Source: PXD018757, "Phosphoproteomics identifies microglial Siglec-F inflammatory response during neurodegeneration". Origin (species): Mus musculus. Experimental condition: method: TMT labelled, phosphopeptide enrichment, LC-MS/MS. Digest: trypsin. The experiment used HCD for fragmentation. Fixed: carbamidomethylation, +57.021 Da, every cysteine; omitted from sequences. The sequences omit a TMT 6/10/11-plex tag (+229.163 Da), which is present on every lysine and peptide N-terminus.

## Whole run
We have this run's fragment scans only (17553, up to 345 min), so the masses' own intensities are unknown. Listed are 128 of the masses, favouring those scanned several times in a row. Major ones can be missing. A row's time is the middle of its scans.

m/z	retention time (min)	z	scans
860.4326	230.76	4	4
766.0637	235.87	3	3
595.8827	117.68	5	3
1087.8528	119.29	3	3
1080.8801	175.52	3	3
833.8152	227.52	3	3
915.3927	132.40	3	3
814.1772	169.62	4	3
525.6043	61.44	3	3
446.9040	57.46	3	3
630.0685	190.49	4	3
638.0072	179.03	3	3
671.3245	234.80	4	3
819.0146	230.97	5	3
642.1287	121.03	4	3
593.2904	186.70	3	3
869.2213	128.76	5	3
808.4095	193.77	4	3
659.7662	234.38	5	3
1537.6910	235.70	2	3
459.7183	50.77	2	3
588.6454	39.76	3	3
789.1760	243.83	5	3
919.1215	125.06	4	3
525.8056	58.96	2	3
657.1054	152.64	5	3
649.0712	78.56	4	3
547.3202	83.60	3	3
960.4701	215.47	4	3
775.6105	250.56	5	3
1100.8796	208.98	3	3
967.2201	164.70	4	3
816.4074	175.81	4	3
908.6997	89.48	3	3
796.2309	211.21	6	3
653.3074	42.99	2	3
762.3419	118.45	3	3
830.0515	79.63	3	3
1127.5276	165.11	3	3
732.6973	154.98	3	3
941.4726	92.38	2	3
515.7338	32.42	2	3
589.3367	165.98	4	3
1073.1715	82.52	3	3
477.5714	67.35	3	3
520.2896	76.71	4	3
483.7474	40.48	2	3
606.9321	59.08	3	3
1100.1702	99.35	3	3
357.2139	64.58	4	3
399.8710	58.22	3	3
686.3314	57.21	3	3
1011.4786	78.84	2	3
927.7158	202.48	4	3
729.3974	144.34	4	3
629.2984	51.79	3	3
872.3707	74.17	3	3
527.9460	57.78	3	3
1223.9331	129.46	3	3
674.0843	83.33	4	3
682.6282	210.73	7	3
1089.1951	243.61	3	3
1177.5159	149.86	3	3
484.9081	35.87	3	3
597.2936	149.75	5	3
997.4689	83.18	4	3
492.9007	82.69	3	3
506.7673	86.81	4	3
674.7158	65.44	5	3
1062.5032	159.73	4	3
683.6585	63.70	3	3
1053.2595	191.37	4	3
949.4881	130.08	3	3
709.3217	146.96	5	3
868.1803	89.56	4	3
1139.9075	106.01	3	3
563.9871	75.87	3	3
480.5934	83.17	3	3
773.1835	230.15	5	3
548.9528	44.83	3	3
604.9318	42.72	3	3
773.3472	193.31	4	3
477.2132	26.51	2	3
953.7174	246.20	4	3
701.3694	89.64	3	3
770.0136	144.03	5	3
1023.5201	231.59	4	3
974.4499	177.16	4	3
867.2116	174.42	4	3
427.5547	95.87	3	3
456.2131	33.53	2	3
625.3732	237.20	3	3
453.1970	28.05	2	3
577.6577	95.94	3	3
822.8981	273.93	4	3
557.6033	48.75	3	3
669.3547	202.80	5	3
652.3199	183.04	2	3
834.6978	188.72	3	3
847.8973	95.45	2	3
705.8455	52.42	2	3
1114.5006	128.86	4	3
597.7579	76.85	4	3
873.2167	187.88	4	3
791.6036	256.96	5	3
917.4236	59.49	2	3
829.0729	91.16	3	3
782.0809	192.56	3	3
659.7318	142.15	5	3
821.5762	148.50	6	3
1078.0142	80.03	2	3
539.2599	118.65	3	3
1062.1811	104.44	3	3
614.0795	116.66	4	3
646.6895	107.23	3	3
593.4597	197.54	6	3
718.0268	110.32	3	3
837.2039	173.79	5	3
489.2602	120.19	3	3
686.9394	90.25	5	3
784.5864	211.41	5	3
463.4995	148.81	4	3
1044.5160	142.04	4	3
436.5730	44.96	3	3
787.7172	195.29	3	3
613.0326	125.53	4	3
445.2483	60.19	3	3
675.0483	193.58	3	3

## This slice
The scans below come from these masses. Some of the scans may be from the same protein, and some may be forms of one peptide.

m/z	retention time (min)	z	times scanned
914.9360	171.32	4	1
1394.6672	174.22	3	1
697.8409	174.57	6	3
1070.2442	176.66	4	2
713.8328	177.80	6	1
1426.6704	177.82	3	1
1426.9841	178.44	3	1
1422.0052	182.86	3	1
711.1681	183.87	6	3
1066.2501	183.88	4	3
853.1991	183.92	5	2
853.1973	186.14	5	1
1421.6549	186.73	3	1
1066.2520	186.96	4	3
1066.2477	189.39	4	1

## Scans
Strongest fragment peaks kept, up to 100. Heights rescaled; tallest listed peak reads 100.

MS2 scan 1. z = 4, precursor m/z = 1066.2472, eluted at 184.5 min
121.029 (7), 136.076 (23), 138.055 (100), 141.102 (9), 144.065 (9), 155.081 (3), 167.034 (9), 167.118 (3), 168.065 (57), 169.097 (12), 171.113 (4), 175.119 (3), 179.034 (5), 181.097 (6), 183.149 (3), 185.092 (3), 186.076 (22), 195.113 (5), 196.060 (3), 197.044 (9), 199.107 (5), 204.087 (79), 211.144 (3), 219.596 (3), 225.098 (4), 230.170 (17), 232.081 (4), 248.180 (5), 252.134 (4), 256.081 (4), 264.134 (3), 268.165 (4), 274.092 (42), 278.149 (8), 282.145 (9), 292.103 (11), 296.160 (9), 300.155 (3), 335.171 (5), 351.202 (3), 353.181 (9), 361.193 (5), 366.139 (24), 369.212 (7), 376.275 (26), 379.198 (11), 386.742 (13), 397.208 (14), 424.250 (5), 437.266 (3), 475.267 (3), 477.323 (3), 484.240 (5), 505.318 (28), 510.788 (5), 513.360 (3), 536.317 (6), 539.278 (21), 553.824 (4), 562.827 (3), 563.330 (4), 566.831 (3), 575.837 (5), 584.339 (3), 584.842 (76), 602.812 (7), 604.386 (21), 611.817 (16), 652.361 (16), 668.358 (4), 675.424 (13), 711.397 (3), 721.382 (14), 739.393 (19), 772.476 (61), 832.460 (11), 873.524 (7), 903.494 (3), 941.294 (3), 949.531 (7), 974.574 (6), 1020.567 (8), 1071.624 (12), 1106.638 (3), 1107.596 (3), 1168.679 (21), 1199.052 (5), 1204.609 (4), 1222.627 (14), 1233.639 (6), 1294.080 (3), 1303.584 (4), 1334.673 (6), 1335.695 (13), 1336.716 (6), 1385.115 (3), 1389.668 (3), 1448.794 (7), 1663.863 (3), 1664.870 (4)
Matches:
#1 GHDLSPLASDILTNTS[Phospho]GS[Phospho]MDEGDDYLPPTTPAVEK (outside chance)
#2 GHDLSPLASDILTNT[Phospho]S[Phospho]GSMDEGDDYLPPTTPAVEK (outside chance)
#3 GHDLSPLASDILTNT[Phospho]SGS[Phospho]MDEGDDYLPPTTPAVEK (outside chance)
#4 GHDLSPLASDILT[Phospho]NTS[Phospho]GSMDEGDDYLPPTTPAVEK (outside chance)
The doubt is over which residue is modified.
Source protein: Microtubule-associated protein 2 (Map2, P20357), if the peptide is right
Annotation (first sequence):
136.076  immonium Y
141.102  int(PA-CO)
167.118  int(PP-CO)
169.097  int(PA)
171.113  int(AV)
181.097  int(PT-H2O)
183.149  int(PL-CO)
185.092  int(SP)
195.113  int(PP)
199.107  int(PT)
211.144  int(PL)
230.170  cleaved tag
268.165  int(PAV)
278.149  int(PPT-H2O)
282.145  int(PTT-H2O)
296.160  int(PPT)
300.155  int(PTT)
361.193  b5-H2O²⁺
369.212  int(SPLA)
376.275  y1
386.742  y5²⁺
397.208  int(PPTT)
424.250  b2
437.266  y6²⁺
475.267  b7²⁺
484.240  int(PLASD)
505.318  y2
510.788  b8²⁺
536.317  y8²⁺
539.278  b3
575.837  y9-H2O²⁺
584.842  y9²⁺
602.812  b10-H2O²⁺
604.386  y3
611.817  b10²⁺
652.361  b4
668.358  b11²⁺
675.424  y4
711.397  a5
721.382  b5-H2O
739.393  b5
772.476  y5
873.524  y6
949.531  b7
974.574  y7
1020.567  b8
1071.624  y8
1107.596  b9
1168.679  y9
1204.609  b10-H2O
1222.627  b10
1448.794  b12

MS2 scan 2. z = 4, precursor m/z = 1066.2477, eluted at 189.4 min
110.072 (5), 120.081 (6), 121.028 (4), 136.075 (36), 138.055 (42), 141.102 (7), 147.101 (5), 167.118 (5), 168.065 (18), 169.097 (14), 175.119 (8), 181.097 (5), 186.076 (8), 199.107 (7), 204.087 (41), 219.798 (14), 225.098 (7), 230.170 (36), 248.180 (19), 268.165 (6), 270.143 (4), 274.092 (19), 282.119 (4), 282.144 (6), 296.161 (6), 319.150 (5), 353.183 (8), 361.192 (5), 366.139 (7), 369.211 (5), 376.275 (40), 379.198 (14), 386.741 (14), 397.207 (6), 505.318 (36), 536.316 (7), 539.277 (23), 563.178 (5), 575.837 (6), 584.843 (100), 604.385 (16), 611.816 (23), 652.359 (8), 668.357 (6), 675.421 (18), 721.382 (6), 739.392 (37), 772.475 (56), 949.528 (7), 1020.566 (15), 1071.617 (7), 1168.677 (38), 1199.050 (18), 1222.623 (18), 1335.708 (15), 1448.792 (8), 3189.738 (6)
Matches:
#1 GHDLSPLASDILTNTS[Phospho]GS[Phospho]MDEGDDYLPPTTPAVEK (outside chance)
#2 GHDLSPLASDILT[Phospho]NTS[Phospho]GSMDEGDDYLPPTTPAVEK (outside chance)
#3 GHDLSPLASDILT[Phospho]NTSGS[Phospho]MDEGDDYLPPTTPAVEK (outside chance)
#4 GHDLSPLASDILTNT[Phospho]SGS[Phospho]MDEGDDYLPPTTPAVEK (outside chance)
The doubt is over which residue is modified.
Source protein: Microtubule-associated protein 2 (Map2, P20357), if the peptide is right
Annotation (first sequence):
110.072  immonium H
136.075  immonium Y
141.102  int(PA-CO)
169.097  int(PA)
181.097  int(PT-H2O)
199.107  int(PT)
230.170  cleaved tag
268.165  int(PAV)
270.143  b3²⁺
296.161  int(PPT)
361.192  b5-H2O²⁺
369.211  int(SPLA)
376.275  y1
386.741  y5²⁺
397.207  int(PPTT)
505.318  y2
536.316  y8²⁺
539.277  b3
575.837  y9-H2O²⁺
584.843  y9²⁺
604.385  y3
611.816  b10²⁺
652.359  b4
668.357  b11²⁺
675.421  y4
721.382  b5-H2O
739.392  b5
772.475  y5
949.528  b7
1020.566  b8
1071.617  y8
1168.677  y9
1222.623  b10
1335.708  b11
1448.792  b12

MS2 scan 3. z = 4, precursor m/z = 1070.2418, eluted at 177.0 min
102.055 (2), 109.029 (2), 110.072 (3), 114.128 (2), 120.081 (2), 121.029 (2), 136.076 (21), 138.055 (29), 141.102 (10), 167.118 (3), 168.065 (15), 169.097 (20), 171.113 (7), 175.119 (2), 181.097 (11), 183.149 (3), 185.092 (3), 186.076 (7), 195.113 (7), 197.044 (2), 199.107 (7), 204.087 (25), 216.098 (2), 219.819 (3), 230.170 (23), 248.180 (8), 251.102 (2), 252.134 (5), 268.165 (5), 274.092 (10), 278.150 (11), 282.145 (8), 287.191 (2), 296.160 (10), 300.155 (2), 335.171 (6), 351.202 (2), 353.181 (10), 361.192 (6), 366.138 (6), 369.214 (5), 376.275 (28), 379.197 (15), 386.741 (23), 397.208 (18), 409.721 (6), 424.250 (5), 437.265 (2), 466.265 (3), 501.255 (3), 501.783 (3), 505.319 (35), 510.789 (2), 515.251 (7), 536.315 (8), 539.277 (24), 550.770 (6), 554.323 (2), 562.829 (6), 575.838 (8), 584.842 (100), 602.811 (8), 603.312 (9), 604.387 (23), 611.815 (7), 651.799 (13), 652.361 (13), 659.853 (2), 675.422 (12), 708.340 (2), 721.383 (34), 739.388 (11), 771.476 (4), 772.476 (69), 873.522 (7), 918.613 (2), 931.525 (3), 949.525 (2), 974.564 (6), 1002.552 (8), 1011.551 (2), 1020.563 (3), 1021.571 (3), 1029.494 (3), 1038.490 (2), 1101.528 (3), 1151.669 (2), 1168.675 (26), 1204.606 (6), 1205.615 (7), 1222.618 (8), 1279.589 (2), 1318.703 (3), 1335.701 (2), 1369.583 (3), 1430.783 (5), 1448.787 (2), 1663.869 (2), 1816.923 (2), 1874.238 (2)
Matches:
#1 GHDLS[Phospho]PLASDILTNTSGSM[Oxidation]DEGDDY[Phospho]LPPTTPAVEK (outside chance)
#2 GHDLS[Phospho]PLASDILTNTS[Phospho]GSM[Oxidation]DEGDDYLPPTTPAVEK (outside chance)
#3 GHDLS[Phospho]PLASDILTNTSGS[Phospho]M[Oxidation]DEGDDYLPPTTPAVEK (outside chance)
#4 GHDLS[Phospho]PLASDILT[Phospho]NTSGSM[Oxidation]DEGDDYLPPTTPAVEK (outside chance)
The doubt is over which residue is modified.
Source protein: Microtubule-associated protein 2 (Map2, P20357)
Annotation (first sequence):
102.055  immonium E
110.072  immonium H
136.076  immonium Y
141.102  int(PA-CO)
167.118  int(PP-CO)
169.097  int(PA)
171.113  int(AV)
181.097  int(PT-H2O)
195.113  int(PP)
199.107  int(PT)
216.098  int(TN)
230.170  cleaved tag
268.165  int(PAV)
278.150  int(PPT-H2O)
282.145  int(PTT-H2O)
287.191  b1
296.160  int(PPT)
300.155  int(PTT)
361.192  b5-H3PO4²⁺
369.214  int(PLAS)
376.275  y1
386.741  y5²⁺
397.208  int(PPTT)
409.721  b6-H3PO4²⁺
424.250  b2
437.265  y6²⁺
466.265  b7-H3PO4²⁺
501.783  b8-H3PO4²⁺
505.319  y2
515.251  b7²⁺
536.315  y8²⁺
539.277  b3
550.770  b8²⁺
575.838  y9-H2O²⁺
584.842  y9²⁺
602.811  b10-H3PO4²⁺
603.312  b10-H3PO4²⁺ iso1
604.387  y3
651.799  b10²⁺
652.361  b4
675.422  y4
708.340  b11²⁺
721.383  b5-H3PO4
772.476  y5
873.522  y6
931.525  b7-H3PO4
974.564  y7
1002.552  b8-H3PO4
1029.494  b7
1038.490  b18²⁺
1168.675  y9
1204.606  b10-H3PO4
1205.615  b10-H3PO4 iso1
1430.783  b12-H3PO4

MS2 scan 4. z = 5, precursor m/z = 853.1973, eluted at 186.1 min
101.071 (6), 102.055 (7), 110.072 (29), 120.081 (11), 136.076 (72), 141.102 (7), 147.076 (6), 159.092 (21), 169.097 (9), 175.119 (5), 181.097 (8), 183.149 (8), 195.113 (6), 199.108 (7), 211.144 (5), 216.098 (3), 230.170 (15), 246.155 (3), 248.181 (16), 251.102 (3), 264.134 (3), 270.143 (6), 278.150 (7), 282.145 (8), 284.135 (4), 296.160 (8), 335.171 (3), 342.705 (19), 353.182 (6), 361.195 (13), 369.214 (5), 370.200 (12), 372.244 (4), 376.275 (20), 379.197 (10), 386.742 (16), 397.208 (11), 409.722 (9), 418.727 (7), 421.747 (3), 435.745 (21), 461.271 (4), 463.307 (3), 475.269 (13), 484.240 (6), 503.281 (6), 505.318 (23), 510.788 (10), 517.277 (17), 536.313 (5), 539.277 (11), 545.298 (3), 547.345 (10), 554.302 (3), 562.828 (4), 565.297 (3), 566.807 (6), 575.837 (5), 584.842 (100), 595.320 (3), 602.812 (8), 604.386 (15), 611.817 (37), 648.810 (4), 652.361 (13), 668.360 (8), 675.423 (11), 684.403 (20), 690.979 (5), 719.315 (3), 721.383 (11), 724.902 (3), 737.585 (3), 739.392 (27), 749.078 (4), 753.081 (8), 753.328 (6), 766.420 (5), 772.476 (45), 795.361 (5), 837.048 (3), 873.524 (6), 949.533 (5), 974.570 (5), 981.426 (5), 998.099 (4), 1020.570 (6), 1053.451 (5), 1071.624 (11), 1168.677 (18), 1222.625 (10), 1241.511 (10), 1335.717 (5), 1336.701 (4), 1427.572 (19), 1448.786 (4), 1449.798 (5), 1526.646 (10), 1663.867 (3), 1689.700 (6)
Matches:
#1 GHDLSPLASDILT[Phospho]NTS[Phospho]GSMDEGDDYLPPTTPAVEK (outside chance)
#2 GHDLSPLASDILT[Phospho]NTSGS[Phospho]MDEGDDYLPPTTPAVEK (outside chance)
#3 GHDLSPLASDILT[Phospho]NT[Phospho]SGSMDEGDDYLPPTTPAVEK (outside chance)
#4 GHDLSPLASDILTNTS[Phospho]GS[Phospho]MDEGDDYLPPTTPAVEK (outside chance)
The doubt is over which residue is modified.
Source protein: Microtubule-associated protein 2 (Map2, P20357), if the peptide is right
Annotation (first sequence):
102.055  immonium E
110.072  immonium H
136.076  immonium Y
141.102  int(PA-CO)
169.097  int(PA)
181.097  int(PT-H2O)
183.149  int(PL-CO)
195.113  int(PP)
199.108  int(PT)
211.144  int(PL)
216.098  int(NT)
230.170  cleaved tag
270.143  b3²⁺
278.150  int(PPT-H2O)
296.160  int(PPT)
361.195  b5-H2O²⁺
369.214  int(SPLA)
370.200  b5²⁺
376.275  y1
386.742  y5²⁺
397.208  int(PPTT)
409.722  b6-H2O²⁺
418.727  b6²⁺
475.269  b7²⁺
484.240  int(PLASD)
505.318  y2
510.788  b8²⁺
536.313  y8²⁺
539.277  b3
545.298  b9-H2O²⁺
554.302  b9²⁺
565.297  int(PPTTPA)
575.837  y9-H2O²⁺
584.842  y9²⁺
602.812  b10-H2O²⁺
604.386  y3
611.817  b10²⁺
652.361  b4
668.360  b11²⁺
675.423  y4
721.383  b5-H2O
724.902  b12²⁺
739.392  b5
766.420  b13-H3PO4²⁺
772.476  y5
873.524  y6
949.533  b7
974.570  y7
1020.570  b8
1071.624  y8
1168.677  y9
1222.625  b10
1335.717  b11
1448.786  b12
1449.798  b12 iso1

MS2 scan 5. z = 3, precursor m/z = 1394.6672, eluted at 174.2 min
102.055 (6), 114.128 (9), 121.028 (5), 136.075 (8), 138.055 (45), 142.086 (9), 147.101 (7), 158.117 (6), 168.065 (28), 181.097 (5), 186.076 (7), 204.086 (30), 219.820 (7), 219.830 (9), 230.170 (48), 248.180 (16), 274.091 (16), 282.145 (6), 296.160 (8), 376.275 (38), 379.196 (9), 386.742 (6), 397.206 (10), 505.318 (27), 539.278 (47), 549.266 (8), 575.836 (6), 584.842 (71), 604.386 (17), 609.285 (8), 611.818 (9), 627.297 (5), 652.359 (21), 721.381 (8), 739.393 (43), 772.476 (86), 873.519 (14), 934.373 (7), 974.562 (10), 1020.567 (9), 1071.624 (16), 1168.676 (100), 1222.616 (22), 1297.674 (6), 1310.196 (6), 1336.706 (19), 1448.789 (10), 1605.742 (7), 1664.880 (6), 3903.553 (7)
Matches:
#1 GHDLSPLASDILTNTS[Phospho]GSMDEGDDYLPPTTPAVEK (outside chance)
#2 GHDLSPLASDILTNTSGS[Phospho]MDEGDDYLPPTTPAVEK (outside chance)
#3 GHDLSPLASDILTNT[Phospho]SGSMDEGDDYLPPTTPAVEK (outside chance)
#4 GHDLSPLASDILT[Phospho]NTSGSMDEGDDYLPPTTPAVEK (outside chance)
The doubt is over which residue is modified.
Source protein: Microtubule-associated protein 2 (Map2, P20357)
Annotation (first sequence):
102.055  immonium E
136.075  immonium Y
230.170  cleaved tag
296.160  int(PPT)
376.275  y1
386.742  y5²⁺
397.206  int(PPTT)
505.318  y2
539.278  b3
575.836  y9-H2O²⁺
584.842  y9²⁺
604.386  y3
611.818  b10²⁺
652.359  b4
721.381  b5-H2O
739.393  b5
772.476  y5
873.519  y6
974.562  y7
1020.567  b8
1071.624  y8
1168.676  y9
1222.616  b10
1448.789  b12

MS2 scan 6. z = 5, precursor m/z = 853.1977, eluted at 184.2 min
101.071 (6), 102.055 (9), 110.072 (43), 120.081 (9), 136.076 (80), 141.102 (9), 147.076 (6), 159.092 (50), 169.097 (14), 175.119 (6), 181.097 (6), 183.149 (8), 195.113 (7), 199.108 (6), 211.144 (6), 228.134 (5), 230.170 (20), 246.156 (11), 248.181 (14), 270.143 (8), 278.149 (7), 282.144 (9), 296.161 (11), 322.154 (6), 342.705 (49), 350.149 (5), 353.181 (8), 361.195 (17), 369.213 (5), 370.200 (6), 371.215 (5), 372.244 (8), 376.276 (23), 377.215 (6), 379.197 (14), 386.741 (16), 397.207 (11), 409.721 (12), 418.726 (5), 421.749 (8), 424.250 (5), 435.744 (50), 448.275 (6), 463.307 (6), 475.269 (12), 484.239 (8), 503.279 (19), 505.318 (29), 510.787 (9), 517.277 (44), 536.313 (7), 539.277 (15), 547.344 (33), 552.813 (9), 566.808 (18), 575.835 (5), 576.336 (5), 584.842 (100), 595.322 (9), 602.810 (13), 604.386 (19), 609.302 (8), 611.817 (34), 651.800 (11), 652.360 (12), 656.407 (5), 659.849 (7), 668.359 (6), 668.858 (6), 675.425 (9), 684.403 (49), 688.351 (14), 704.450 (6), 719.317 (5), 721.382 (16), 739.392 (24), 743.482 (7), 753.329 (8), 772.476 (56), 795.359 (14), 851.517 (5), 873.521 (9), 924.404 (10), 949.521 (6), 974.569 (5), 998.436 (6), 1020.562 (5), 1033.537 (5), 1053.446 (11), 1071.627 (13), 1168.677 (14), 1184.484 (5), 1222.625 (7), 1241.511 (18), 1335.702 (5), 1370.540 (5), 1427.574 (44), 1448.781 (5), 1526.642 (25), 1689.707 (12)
Matches:
#1 GHDLSPLASDILTNTS[Phospho]GS[Phospho]MDEGDDYLPPTTPAVEK (outside chance)
#2 GHDLSPLASDILT[Phospho]NTS[Phospho]GSMDEGDDYLPPTTPAVEK (outside chance)
#3 GHDLSPLASDILTNT[Phospho]SGS[Phospho]MDEGDDYLPPTTPAVEK (outside chance)
#4 GHDLSPLASDILT[Phospho]NTSGS[Phospho]MDEGDDYLPPTTPAVEK (outside chance)
The doubt is over which residue is modified.
Source protein: Microtubule-associated protein 2 (Map2, P20357), if the peptide is right
Annotation (first sequence):
102.055  immonium E
110.072  immonium H
136.076  immonium Y
141.102  int(PA-CO)
169.097  int(PA)
181.097  int(PT-H2O)
183.149  int(PL-CO)
195.113  int(PP)
199.108  int(PT)
211.144  int(PL)
230.170  cleaved tag
270.143  b3²⁺
278.149  int(PPT-H2O)
296.161  int(PPT)
361.195  b5-H2O²⁺
369.213  int(SPLA)
370.200  b5²⁺
376.276  y1
386.741  y5²⁺
397.207  int(PPTT)
409.721  b6-H2O²⁺
418.726  b6²⁺
424.250  b2
475.269  b7²⁺
484.239  int(PLASD)
505.318  y2
510.787  b8²⁺
536.313  y8²⁺
539.277  b3
575.835  y9-H2O²⁺
576.336  y9-H2O²⁺ iso1
584.842  y9²⁺
602.810  b10-H2O²⁺
604.386  y3
611.817  b10²⁺
652.360  b4
668.359  b11²⁺
668.858  b11²⁺ iso1
675.425  y4
721.382  b5-H2O
739.392  b5
772.476  y5
873.521  y6
949.521  b7
974.569  y7
1020.562  b8
1071.627  y8
1168.677  y9
1222.625  b10
1335.702  b11
1448.781  b12

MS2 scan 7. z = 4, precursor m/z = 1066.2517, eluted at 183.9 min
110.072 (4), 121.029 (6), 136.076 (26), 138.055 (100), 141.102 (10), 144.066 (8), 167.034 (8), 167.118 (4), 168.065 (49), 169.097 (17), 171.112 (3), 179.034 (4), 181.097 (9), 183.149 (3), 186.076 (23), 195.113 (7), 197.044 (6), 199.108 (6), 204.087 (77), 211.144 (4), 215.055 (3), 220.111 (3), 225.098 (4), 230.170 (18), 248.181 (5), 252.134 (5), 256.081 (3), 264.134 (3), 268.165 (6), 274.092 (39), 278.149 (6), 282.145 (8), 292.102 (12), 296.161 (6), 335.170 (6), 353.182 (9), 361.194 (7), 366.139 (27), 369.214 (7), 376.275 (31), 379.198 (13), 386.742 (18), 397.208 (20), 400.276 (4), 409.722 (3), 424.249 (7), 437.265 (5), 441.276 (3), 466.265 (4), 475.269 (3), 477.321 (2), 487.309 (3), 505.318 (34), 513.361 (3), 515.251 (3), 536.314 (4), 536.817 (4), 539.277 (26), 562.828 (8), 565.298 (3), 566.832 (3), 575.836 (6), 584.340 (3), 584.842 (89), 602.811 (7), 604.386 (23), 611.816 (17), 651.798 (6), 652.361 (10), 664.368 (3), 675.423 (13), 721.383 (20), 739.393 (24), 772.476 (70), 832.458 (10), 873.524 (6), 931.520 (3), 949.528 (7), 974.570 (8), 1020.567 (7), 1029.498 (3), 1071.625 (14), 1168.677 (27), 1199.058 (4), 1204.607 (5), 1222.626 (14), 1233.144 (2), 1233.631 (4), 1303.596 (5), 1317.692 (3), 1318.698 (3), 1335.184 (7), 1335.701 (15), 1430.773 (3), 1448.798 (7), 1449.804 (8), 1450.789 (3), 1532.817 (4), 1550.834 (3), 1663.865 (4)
Matches:
#1 GHDLSPLASDILTNTS[Phospho]GS[Phospho]MDEGDDYLPPTTPAVEK (outside chance)
#2 GHDLSPLASDILTNT[Phospho]S[Phospho]GSMDEGDDYLPPTTPAVEK (outside chance)
#3 GHDLSPLASDILTNT[Phospho]SGS[Phospho]MDEGDDYLPPTTPAVEK (outside chance)
#4 GHDLSPLASDILT[Phospho]NTS[Phospho]GSMDEGDDYLPPTTPAVEK (outside chance)
The doubt is over which residue is modified.
Source protein: Microtubule-associated protein 2 (Map2, P20357), if the peptide is right
Annotation (first sequence):
110.072  immonium H
136.076  immonium Y
141.102  int(PA-CO)
167.118  int(PP-CO)
169.097  int(PA)
171.112  int(AV)
181.097  int(PT-H2O)
183.149  int(PL-CO)
195.113  int(PP)
199.108  int(PT)
211.144  int(PL)
230.170  cleaved tag
268.165  int(PAV)
278.149  int(PPT-H2O)
296.161  int(PPT)
361.194  b5-H2O²⁺
369.214  int(SPLA)
376.275  y1
386.742  y5²⁺
397.208  int(PPTT)
409.722  b6-H2O²⁺
424.249  b2
437.265  y6²⁺
466.265  b7-H2O²⁺
475.269  b7²⁺
487.309  y2-H2O
505.318  y2
536.314  y8²⁺
536.817  y8²⁺ iso1
539.277  b3
565.298  int(PPTTPA)
575.836  y9-H2O²⁺
584.842  y9²⁺
602.811  b10-H2O²⁺
604.386  y3
611.816  b10²⁺
652.361  b4
675.423  y4
721.383  b5-H2O
739.393  b5
772.476  y5
873.524  y6
931.520  b7-H2O
949.528  b7
974.570  y7
1020.567  b8
1029.498  b18-H3PO4²⁺
1071.625  y8
1168.677  y9
1204.607  b10-H2O
1222.626  b10
1317.692  b11-H2O
1318.698  b11-H2O iso1
1335.701  b11
1430.773  b12-H2O
1448.798  b12
1449.804  b12 iso1

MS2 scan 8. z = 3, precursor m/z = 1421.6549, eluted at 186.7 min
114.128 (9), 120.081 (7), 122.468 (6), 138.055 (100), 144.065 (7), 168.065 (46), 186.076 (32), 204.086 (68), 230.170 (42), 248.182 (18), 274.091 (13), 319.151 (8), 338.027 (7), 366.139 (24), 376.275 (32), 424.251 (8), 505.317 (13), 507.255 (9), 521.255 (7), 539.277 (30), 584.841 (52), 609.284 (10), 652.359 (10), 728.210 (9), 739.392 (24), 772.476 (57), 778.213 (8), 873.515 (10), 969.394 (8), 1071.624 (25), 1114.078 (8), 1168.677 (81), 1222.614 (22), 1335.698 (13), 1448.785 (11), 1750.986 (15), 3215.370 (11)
Matches:
#1 GHDLSPLASDILTNTS[Phospho]GS[Phospho]MDEGDDYLPPTTPAVEK via the M+1 peak (outside chance)
#2 GHDLSPLASDILT[Phospho]NTS[Phospho]GSMDEGDDYLPPTTPAVEK via the M+1 peak (outside chance)
#3 GHDLSPLASDILT[Phospho]NTSGS[Phospho]MDEGDDYLPPTTPAVEK via the M+1 peak (outside chance)
#4 GHDLSPLASDILTNT[Phospho]SGS[Phospho]MDEGDDYLPPTTPAVEK via the M+1 peak (outside chance)
The doubt is over which residue is modified.
Source protein: Microtubule-associated protein 2 (Map2, P20357), if the peptide is right
Annotation (first sequence):
230.170  cleaved tag
376.275  y1
424.251  b2
505.317  y2
539.277  b3
584.841  y9²⁺
652.359  b4
739.392  b5
772.476  y5
873.515  y6
1071.624  y8
1168.677  y9
1222.614  b10
1335.698  b11
1448.785  b12

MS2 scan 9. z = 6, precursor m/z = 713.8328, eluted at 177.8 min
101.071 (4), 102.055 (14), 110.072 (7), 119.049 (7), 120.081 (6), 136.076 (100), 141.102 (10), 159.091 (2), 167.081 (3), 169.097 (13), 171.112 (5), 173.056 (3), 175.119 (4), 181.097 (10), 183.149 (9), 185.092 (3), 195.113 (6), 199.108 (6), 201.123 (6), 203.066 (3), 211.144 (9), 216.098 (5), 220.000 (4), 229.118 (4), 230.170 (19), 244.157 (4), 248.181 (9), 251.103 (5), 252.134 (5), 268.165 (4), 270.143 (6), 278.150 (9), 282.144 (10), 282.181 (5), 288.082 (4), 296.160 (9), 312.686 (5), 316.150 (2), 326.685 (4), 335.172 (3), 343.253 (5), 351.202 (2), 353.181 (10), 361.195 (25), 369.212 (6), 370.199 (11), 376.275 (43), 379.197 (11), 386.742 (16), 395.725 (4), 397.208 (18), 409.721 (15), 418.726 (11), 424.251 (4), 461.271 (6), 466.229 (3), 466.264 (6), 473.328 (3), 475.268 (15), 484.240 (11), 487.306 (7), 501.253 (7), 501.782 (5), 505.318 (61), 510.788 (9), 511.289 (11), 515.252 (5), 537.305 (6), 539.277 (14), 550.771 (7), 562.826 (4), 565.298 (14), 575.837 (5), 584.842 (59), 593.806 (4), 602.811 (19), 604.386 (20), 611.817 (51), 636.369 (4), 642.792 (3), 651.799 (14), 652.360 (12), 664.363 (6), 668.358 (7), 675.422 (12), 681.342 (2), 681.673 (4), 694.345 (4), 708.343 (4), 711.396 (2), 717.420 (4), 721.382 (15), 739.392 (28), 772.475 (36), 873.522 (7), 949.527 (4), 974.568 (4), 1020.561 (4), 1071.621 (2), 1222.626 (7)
Matches:
#1 GHDLSPLASDILTNTS[Phospho]GS[Phospho]M[Oxidation]DEGDDYLPPTTPAVEK (outside chance)
#2 GHDLSPLASDILT[Phospho]NTS[Phospho]GSM[Oxidation]DEGDDYLPPTTPAVEK (outside chance)
#3 GHDLSPLASDILT[Phospho]NTSGS[Phospho]M[Oxidation]DEGDDYLPPTTPAVEK (outside chance)
#4 GHDLSPLASDILTNT[Phospho]SGS[Phospho]M[Oxidation]DEGDDYLPPTTPAVEK (outside chance)
The doubt is over which residue is modified.
Source protein: Microtubule-associated protein 2 (Map2, P20357), if the peptide is right
Annotation (first sequence):
102.055  immonium E
110.072  immonium H
136.076  immonium Y
141.102  int(PA-CO)
167.081  int(SP-H2O)
169.097  int(PA)
171.112  int(AV)
173.056  int(GD)
181.097  int(PT-H2O)
183.149  int(PL-CO)
185.092  int(SP)
195.113  int(PP)
199.108  int(PT)
201.123  int(LS)
203.066  int(SD)
211.144  int(PL)
216.098  int(TN)
229.118  int(DL)
230.170  cleaved tag
244.157  y2-H2O²⁺
268.165  int(PAV)
270.143  b3²⁺
278.150  int(PPT-H2O)
282.181  int(PLA)
288.082  int(GDD)
296.160  int(PPT)
316.150  int(DLS)
326.685  b4²⁺
361.195  b5-H2O²⁺
369.212  int(SPLA)
370.199  b5²⁺
376.275  y1
386.742  y5²⁺
397.208  int(PPTT)
409.721  b6-H2O²⁺
418.726  b6²⁺
424.251  b2
466.264  b7-H2O²⁺
475.268  b7²⁺
484.240  int(PLASD)
487.306  y2-H2O
501.782  b8-H2O²⁺
505.318  y2
510.788  b8²⁺
511.289  b8²⁺ iso1
539.277  b3
565.298  int(PPTTPA)
575.837  y9-H2O²⁺
584.842  y9²⁺
602.811  b10-H2O²⁺
604.386  y3
611.817  b10²⁺
652.360  b4
668.358  b11²⁺
675.422  y4
711.396  a5
721.382  b5-H2O
739.392  b5
772.475  y5
873.522  y6
949.527  b7
974.568  y7
1020.561  b8
1071.621  y8
1222.626  b10

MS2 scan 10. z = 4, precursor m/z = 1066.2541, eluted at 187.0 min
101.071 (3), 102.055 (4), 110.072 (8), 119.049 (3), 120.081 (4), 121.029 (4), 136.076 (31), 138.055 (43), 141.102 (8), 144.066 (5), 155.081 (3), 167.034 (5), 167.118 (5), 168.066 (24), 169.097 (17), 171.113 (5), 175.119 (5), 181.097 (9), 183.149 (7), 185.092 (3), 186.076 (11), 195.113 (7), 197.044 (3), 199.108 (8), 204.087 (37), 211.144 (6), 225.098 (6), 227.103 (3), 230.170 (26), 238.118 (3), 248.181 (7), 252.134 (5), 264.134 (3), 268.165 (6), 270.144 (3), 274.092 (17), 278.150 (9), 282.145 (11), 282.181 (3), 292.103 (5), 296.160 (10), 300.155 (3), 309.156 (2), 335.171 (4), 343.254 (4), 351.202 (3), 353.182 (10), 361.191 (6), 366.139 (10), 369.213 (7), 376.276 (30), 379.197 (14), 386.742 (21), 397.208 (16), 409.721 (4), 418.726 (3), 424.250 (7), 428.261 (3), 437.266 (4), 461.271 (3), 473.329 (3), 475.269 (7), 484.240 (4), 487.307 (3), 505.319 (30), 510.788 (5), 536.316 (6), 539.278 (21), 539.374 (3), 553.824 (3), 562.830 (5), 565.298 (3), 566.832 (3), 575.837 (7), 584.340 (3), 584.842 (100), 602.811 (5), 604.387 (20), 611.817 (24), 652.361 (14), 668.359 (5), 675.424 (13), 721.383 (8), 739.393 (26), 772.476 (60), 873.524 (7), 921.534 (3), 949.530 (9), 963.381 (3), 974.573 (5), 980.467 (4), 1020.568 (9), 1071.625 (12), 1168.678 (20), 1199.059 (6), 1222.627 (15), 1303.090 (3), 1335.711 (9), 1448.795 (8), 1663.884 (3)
Matches:
#1 GHDLSPLASDILTNTS[Phospho]GS[Phospho]MDEGDDYLPPTTPAVEK (outside chance)
#2 GHDLSPLASDILTNT[Phospho]S[Phospho]GSMDEGDDYLPPTTPAVEK (outside chance)
#3 GHDLSPLASDILTNT[Phospho]SGS[Phospho]MDEGDDYLPPTTPAVEK (outside chance)
#4 GHDLSPLASDILTNTS[Phospho]GSMDEGDDY[Phospho]LPPTTPAVEK (outside chance)
The doubt is over which residue is modified.
Source protein: Microtubule-associated protein 2 (Map2, P20357), if the peptide is right
Annotation (first sequence):
102.055  immonium E
110.072  immonium H
136.076  immonium Y
141.102  int(PA-CO)
167.118  int(PP-CO)
169.097  int(PA)
171.113  int(AV)
181.097  int(PT-H2O)
183.149  int(PL-CO)
185.092  int(SP)
195.113  int(PP)
199.108  int(PT)
211.144  int(PL)
230.170  cleaved tag
268.165  int(PAV)
270.144  b3²⁺
278.150  int(PPT-H2O)
282.145  int(PTT-H2O)
282.181  int(PLA)
296.160  int(PPT)
300.155  int(PTT)
361.191  b5-H2O²⁺
369.213  int(SPLA)
376.276  y1
386.742  y5²⁺
397.208  int(PPTT)
409.721  b6-H2O²⁺
418.726  b6²⁺
424.250  b2
428.261  y6-H2O²⁺
437.266  y6²⁺
475.269  b7²⁺
484.240  int(PLASD)
487.307  y2-H2O
505.319  y2
510.788  b8²⁺
536.316  y8²⁺
539.278  b3
565.298  int(PPTTPA)
575.837  y9-H2O²⁺
584.842  y9²⁺
602.811  b10-H2O²⁺
604.387  y3
611.817  b10²⁺
652.361  b4
668.359  b11²⁺
675.424  y4
721.383  b5-H2O
739.393  b5
772.476  y5
873.524  y6
921.534  a7
949.530  b7
974.573  y7
1020.568  b8
1071.625  y8
1168.678  y9
1222.627  b10
1335.711  b11
1448.795  b12
1663.884  b14

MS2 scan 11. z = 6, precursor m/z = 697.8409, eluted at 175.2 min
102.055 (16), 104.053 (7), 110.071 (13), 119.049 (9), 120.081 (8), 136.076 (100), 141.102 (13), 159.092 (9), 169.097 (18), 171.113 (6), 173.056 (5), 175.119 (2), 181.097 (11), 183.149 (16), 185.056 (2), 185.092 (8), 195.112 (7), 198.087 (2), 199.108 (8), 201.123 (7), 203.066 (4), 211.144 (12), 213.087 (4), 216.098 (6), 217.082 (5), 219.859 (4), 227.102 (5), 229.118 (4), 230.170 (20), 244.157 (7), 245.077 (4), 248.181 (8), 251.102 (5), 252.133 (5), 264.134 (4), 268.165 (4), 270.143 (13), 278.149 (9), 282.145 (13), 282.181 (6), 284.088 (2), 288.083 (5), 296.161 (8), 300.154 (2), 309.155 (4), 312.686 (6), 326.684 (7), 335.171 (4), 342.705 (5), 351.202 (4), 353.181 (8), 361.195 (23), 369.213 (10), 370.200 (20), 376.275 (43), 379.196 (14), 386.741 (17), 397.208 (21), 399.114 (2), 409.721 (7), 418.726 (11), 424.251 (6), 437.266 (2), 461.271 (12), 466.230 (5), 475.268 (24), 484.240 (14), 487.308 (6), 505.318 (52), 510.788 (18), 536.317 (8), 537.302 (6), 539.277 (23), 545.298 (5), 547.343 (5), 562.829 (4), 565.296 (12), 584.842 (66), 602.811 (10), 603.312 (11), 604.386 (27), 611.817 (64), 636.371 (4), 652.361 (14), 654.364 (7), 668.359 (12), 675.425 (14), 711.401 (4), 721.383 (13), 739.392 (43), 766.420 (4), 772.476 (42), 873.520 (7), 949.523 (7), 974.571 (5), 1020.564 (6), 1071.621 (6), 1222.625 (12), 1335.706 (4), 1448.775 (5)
Matches:
#1 GHDLSPLASDILT[Phospho]NTSGSMDEGDDYLPPTTPAVEK (uncertain)
#2 GHDLSPLASDILTNTSGS[Phospho]MDEGDDYLPPTTPAVEK (outside chance)
#3 GHDLSPLASDILTNTS[Phospho]GSMDEGDDYLPPTTPAVEK (outside chance)
#4 GHDLSPLASDILTNT[Phospho]SGSMDEGDDYLPPTTPAVEK (outside chance)
The doubt is over which residue is modified.
Source protein: Microtubule-associated protein 2 (Map2, P20357)
Annotation (first sequence):
102.055  immonium E
104.053  immonium M
110.071  immonium H
136.076  immonium Y
141.102  int(PA-CO)
169.097  int(PA)
171.113  int(AV)
173.056  int(GD)
181.097  int(PT-H2O)
183.149  int(PL-CO)
185.056  int(SD-H2O)
185.092  int(SP)
195.112  int(PP)
198.087  int(NT-H2O)
199.108  int(PT)
201.123  int(LS)
203.066  int(SD)
211.144  int(PL)
216.098  int(NT)
217.082  int(DE-CO)
229.118  int(DL)
230.170  cleaved tag
244.157  y2-H2O²⁺
245.077  int(DE)
268.165  int(PAV)
270.143  b3²⁺
278.149  int(PPT-H2O)
282.145  int(PTT-H2O)
282.181  int(PLA)
288.083  int(GDD)
296.161  int(PPT)
300.154  int(PTT)
326.684  b4²⁺
361.195  b5-H2O²⁺
369.213  int(SPLA)
370.200  b5²⁺
376.275  y1
386.741  y5²⁺
397.208  int(PPTT)
409.721  b6-H2O²⁺
418.726  b6²⁺
424.251  b2
437.266  y6²⁺
475.268  b7²⁺
484.240  int(PLASD)
487.308  y2-H2O
505.318  y2
510.788  b8²⁺
536.317  y8²⁺
539.277  b3
545.298  b9-H2O²⁺
565.296  int(PPTTPA)
584.842  y9²⁺
602.811  b10-H2O²⁺
603.312  b10-H2O²⁺ iso1
604.386  y3
611.817  b10²⁺
652.361  b4
668.359  b11²⁺
675.425  y4
711.401  a5
721.383  b5-H2O
739.392  b5
766.420  b13-H3PO4²⁺
772.476  y5
873.520  y6
949.523  b7
974.571  y7
1020.564  b8
1071.621  y8
1222.625  b10
1335.706  b11

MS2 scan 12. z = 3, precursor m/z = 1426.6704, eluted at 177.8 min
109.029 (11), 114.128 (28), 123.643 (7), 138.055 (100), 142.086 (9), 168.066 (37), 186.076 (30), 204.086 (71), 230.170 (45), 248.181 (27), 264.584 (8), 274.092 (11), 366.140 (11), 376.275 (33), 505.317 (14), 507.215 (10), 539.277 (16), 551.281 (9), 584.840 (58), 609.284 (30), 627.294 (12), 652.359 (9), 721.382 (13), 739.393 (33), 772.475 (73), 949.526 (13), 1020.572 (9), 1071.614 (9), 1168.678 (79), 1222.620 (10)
Matches:
#1 GHDLSPLASDILTNTS[Phospho]GS[Phospho]M[Oxidation]DEGDDYLPPTTPAVEK (outside chance)
#2 GHDLSPLASDILT[Phospho]NTS[Phospho]GSM[Oxidation]DEGDDYLPPTTPAVEK (outside chance)
#3 GHDLSPLASDILTNT[Phospho]S[Phospho]GSM[Oxidation]DEGDDYLPPTTPAVEK (outside chance)
#4 GHDLSPLASDILTNT[Phospho]SGS[Phospho]M[Oxidation]DEGDDYLPPTTPAVEK (outside chance)
The doubt is over which residue is modified.
Source protein: Microtubule-associated protein 2 (Map2, P20357), if the peptide is right
Annotation (first sequence):
230.170  cleaved tag
376.275  y1
505.317  y2
539.277  b3
584.840  y9²⁺
652.359  b4
721.382  b5-H2O
739.393  b5
772.475  y5
949.526  b7
1020.572  b8
1071.614  y8
1168.678  y9
1222.620  b10

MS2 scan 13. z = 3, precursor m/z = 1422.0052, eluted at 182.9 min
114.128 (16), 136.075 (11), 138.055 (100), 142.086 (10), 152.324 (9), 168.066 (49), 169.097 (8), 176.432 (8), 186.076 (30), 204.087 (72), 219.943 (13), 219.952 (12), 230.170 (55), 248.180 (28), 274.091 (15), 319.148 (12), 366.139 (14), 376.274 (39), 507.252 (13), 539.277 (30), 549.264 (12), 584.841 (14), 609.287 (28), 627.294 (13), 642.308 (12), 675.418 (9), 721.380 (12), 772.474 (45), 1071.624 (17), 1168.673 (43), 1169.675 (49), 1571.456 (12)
Matches:
#1 GHDLS[Phospho]PLASDILTNTS[Phospho]GSMDEGDDYLPPTTPAVEK via the M+2 peak (outside chance)
#2 GHDLS[Phospho]PLASDILTNTSGS[Phospho]MDEGDDYLPPTTPAVEK via the M+2 peak (outside chance)
#3 GHDLS[Phospho]PLAS[Phospho]DILTNTSGSMDEGDDYLPPTTPAVEK via the M+2 peak (outside chance)
#4 GHDLS[Phospho]PLASDILTNT[Phospho]SGSMDEGDDYLPPTTPAVEK via the M+2 peak (outside chance)
The doubt is over which residue is modified.
Source protein: Microtubule-associated protein 2 (Map2, P20357), if the peptide is right
Annotation (first sequence):
136.075  immonium Y
230.170  cleaved tag
376.274  y1
539.277  b3
584.841  y9²⁺
675.418  y4
721.380  b5-H3PO4
772.474  y5
1071.624  y8
1168.673  y9
1169.675  y9 iso1

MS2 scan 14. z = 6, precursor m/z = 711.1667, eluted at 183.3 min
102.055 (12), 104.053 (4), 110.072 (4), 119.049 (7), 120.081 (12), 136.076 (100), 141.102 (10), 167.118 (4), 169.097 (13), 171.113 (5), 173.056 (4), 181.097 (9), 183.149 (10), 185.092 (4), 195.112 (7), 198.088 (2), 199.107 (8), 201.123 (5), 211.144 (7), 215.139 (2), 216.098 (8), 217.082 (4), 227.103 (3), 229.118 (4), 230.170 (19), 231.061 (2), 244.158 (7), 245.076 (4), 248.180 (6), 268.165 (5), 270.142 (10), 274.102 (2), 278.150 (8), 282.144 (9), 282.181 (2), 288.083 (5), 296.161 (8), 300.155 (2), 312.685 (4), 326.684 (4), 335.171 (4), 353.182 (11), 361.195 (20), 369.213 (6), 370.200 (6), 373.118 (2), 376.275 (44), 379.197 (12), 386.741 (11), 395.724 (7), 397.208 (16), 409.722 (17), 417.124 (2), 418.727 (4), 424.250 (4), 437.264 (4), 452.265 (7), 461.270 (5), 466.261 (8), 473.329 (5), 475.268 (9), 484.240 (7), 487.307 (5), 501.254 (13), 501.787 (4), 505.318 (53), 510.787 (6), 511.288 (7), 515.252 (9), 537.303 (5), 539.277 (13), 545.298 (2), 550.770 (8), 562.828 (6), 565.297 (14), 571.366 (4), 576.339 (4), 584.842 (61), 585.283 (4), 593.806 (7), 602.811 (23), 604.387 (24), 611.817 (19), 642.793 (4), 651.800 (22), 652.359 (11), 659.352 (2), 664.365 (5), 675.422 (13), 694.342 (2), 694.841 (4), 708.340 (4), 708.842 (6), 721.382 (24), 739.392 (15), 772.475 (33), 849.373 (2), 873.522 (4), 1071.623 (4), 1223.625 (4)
Matches:
#1 GHDLS[Phospho]PLASDILTNTS[Phospho]GSMDEGDDYLPPTTPAVEK (outside chance)
#2 GHDLS[Phospho]PLASDILTNTSGS[Phospho]MDEGDDYLPPTTPAVEK (outside chance)
#3 GHDLS[Phospho]PLASDILTNT[Phospho]SGSMDEGDDYLPPTTPAVEK (outside chance)
#4 GHDLS[Phospho]PLASDILT[Phospho]NTSGSMDEGDDYLPPTTPAVEK (outside chance)
The doubt is over which residue is modified.
Source protein: Microtubule-associated protein 2 (Map2, P20357), if the peptide is right
Annotation (first sequence):
102.055  immonium E
104.053  immonium M
110.072  immonium H
136.076  immonium Y
141.102  int(PA-CO)
167.118  int(PP-CO)
169.097  int(PA)
171.113  int(AV)
173.056  int(GD)
181.097  int(PT-H2O)
183.149  int(PL-CO)
195.112  int(PP)
198.088  int(TN-H2O)
199.107  int(PT)
201.123  int(DL-CO)
211.144  int(PL)
215.139  int(LT)
216.098  int(TN)
217.082  int(DE-CO)
229.118  int(DL)
230.170  cleaved tag
231.061  int(DD)
244.158  y2-H2O²⁺
245.076  int(DE)
268.165  int(PAV)
270.142  b3²⁺
274.102  int(ASD)
278.150  int(PPT-H2O)
282.144  int(PTT-H2O)
282.181  int(PLA)
288.083  int(GDD)
296.161  int(PPT)
300.155  int(PTT)
326.684  b4²⁺
361.195  b5-H3PO4²⁺
369.213  int(PLAS)
376.275  y1
386.741  y5²⁺
397.208  int(PPTT)
409.722  b6-H3PO4²⁺
417.124  int(DEGD)
424.250  b2
437.264  y6²⁺
466.261  b7-H3PO4²⁺
484.240  int(PLASD)
487.307  y2-H2O
505.318  y2
515.252  b7²⁺
539.277  b3
545.298  b9-H3PO4²⁺
550.770  b8²⁺
565.297  int(PPTTPA)
584.842  y9²⁺
585.283  b9-H2O²⁺
602.811  b10-H3PO4²⁺
604.387  y3
642.793  b10-H2O²⁺
651.800  b10²⁺
652.359  b4
659.352  b11-H3PO4²⁺
675.422  y4
694.841  prec-H3PO4⁶⁺
708.340  b11²⁺
708.842  b11²⁺ iso1
721.382  b5-H3PO4
772.475  y5
873.522  y6
1071.623  y8

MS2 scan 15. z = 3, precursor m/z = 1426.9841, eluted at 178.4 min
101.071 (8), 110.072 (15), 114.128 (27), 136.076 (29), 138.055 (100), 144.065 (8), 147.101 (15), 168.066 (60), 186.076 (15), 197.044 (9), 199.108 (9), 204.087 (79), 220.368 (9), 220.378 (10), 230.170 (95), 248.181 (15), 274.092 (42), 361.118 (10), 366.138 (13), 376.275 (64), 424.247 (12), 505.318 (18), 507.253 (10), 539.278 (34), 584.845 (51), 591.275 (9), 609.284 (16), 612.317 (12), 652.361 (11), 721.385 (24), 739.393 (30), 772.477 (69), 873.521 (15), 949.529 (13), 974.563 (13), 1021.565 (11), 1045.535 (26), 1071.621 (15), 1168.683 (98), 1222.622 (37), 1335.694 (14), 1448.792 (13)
Matches:
#1 GHDLSPLASDILTNTS[Phospho]GS[Phospho]M[Oxidation]DEGDDYLPPTTPAVEK via the M+1 peak (outside chance)
#2 GHDLSPLASDILTNT[Phospho]S[Phospho]GSM[Oxidation]DEGDDYLPPTTPAVEK via the M+1 peak (outside chance)
#3 GHDLSPLASDILTNT[Phospho]SGS[Phospho]M[Oxidation]DEGDDYLPPTTPAVEK via the M+1 peak (outside chance)
#4 GHDLSPLASDILT[Phospho]NTS[Phospho]GSM[Oxidation]DEGDDYLPPTTPAVEK via the M+1 peak (outside chance)
The doubt is over which residue is modified.
Source protein: Microtubule-associated protein 2 (Map2, P20357), if the peptide is right
Annotation (first sequence):
110.072  immonium H
136.076  immonium Y
199.108  int(PT)
230.170  cleaved tag
376.275  y1
424.247  b2
505.318  y2
539.278  b3
584.845  y9²⁺
652.361  b4
721.385  b5-H2O
739.393  b5
772.477  y5
873.521  y6
949.529  b7
974.563  y7
1071.621  y8
1168.683  y9
1222.622  b10
1335.694  b11
1448.792  b12

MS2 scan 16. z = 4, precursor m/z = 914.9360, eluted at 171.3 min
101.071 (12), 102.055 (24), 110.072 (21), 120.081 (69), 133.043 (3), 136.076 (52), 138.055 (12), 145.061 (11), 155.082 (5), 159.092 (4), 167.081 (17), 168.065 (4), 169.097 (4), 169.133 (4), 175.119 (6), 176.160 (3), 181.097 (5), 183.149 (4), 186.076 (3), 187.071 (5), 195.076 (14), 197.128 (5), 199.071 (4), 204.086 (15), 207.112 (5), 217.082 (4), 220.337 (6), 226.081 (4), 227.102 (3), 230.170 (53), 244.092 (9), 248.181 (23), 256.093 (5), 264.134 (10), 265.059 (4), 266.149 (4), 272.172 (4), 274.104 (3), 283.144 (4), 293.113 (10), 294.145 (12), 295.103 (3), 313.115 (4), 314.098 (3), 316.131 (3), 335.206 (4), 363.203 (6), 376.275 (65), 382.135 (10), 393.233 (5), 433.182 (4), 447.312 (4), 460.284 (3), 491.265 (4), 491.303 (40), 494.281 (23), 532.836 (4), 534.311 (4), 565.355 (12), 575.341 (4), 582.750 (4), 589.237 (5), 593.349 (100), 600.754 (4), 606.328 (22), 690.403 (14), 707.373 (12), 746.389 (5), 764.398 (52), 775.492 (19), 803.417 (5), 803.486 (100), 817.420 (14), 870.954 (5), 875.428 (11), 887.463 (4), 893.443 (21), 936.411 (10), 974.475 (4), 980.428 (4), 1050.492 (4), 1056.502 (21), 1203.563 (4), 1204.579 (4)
Matches:
#1 YTVPLPS[Phospho]PVQDSENLSGESGSFYEGTDDK (probable)
Source protein: Microtubule-associated protein 2 (Map2, P20357)
Annotation:
101.071  immonium Q
102.055  immonium E
120.081  immonium F
136.076  immonium Y
145.061  int(SG)
169.133  int(VP-CO)
187.071  int(GE)
197.128  int(VP)
199.071  int(SE-H2O)
217.082  int(SE)
230.170  cleaved tag
244.092  int(QD)
256.093  int(SGE-H2O)
265.059  int(PS[Phospho])
274.104  int(SGE)
293.113  int(YE)
376.275  y1
393.233  b1
491.303  y2
494.281  b2
565.355  a3
575.341  b3-H2O
589.237  int(PS[Phospho]PVQ)
593.349  b3
606.328  y3
690.403  b4
707.373  y4
746.389  y5-H2O
764.398  y5
775.492  a5
803.486  b5
875.428  y6-H2O
893.443  y6
1056.502  y7
1203.563  y8

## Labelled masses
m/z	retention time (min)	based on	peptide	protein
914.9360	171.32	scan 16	YTVPLPS[Phospho]PVQDSENLSGESGSFYEGTDDK	Map2
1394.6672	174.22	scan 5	GHDLSPLASDILTNTS[Phospho]GSMDEGDDYLPPTTPAVEK (site uncertain)	Map2
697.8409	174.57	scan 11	GHDLSPLASDILT[Phospho]NTSGSMDEGDDYLPPTTPAVEK (site uncertain)	Map2
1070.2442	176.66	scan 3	GHDLS[Phospho]PLASDILTNTSGSM[Oxidation]DEGDDY[Phospho]LPPTTPAVEK (site uncertain)	Map2
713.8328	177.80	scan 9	GHDLSPLASDILTNTS[Phospho]GS[Phospho]M[Oxidation]DEGDDYLPPTTPAVEK (only a guess)	Map2, if the peptide is right
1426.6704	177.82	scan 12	GHDLSPLASDILTNTS[Phospho]GS[Phospho]M[Oxidation]DEGDDYLPPTTPAVEK (only a guess)	Map2, if the peptide is right
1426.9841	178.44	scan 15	GHDLSPLASDILTNTS[Phospho]GS[Phospho]M[Oxidation]DEGDDYLPPTTPAVEK via the M+1 peak (only a guess)	Map2, if the peptide is right
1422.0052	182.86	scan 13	GHDLS[Phospho]PLASDILTNTS[Phospho]GSMDEGDDYLPPTTPAVEK via the M+2 peak (only a guess)	Map2, if the peptide is right
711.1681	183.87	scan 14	GHDLS[Phospho]PLASDILTNTS[Phospho]GSMDEGDDYLPPTTPAVEK (only a guess)	Map2, if the peptide is right
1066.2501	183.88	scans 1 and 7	GHDLSPLASDILTNTS[Phospho]GS[Phospho]MDEGDDYLPPTTPAVEK (only a guess)	Map2, if the peptide is right
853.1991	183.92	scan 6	GHDLSPLASDILTNTS[Phospho]GS[Phospho]MDEGDDYLPPTTPAVEK (only a guess)	Map2, if the peptide is right
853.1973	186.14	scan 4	GHDLSPLASDILT[Phospho]NTS[Phospho]GSMDEGDDYLPPTTPAVEK (only a guess)	Map2, if the peptide is right
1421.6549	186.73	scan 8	GHDLSPLASDILTNTS[Phospho]GS[Phospho]MDEGDDYLPPTTPAVEK via the M+1 peak (only a guess)	Map2, if the peptide is right
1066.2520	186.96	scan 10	GHDLSPLASDILTNTS[Phospho]GS[Phospho]MDEGDDYLPPTTPAVEK (only a guess)	Map2, if the peptide is right
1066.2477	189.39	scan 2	GHDLSPLASDILTNTS[Phospho]GS[Phospho]MDEGDDYLPPTTPAVEK (only a guess)	Map2, if the peptide is right

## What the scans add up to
- Scans 3, 5, 11 and 16: 2 peptides of Microtubule-associated protein 2 (Map2, P20357). These scans cover residues 722-756 and 877-905 of its 1828 residues. Scans 1, 2, 4, 6, 7, 8, 9, 10, 12, 13, 14 and 15 may belong here too.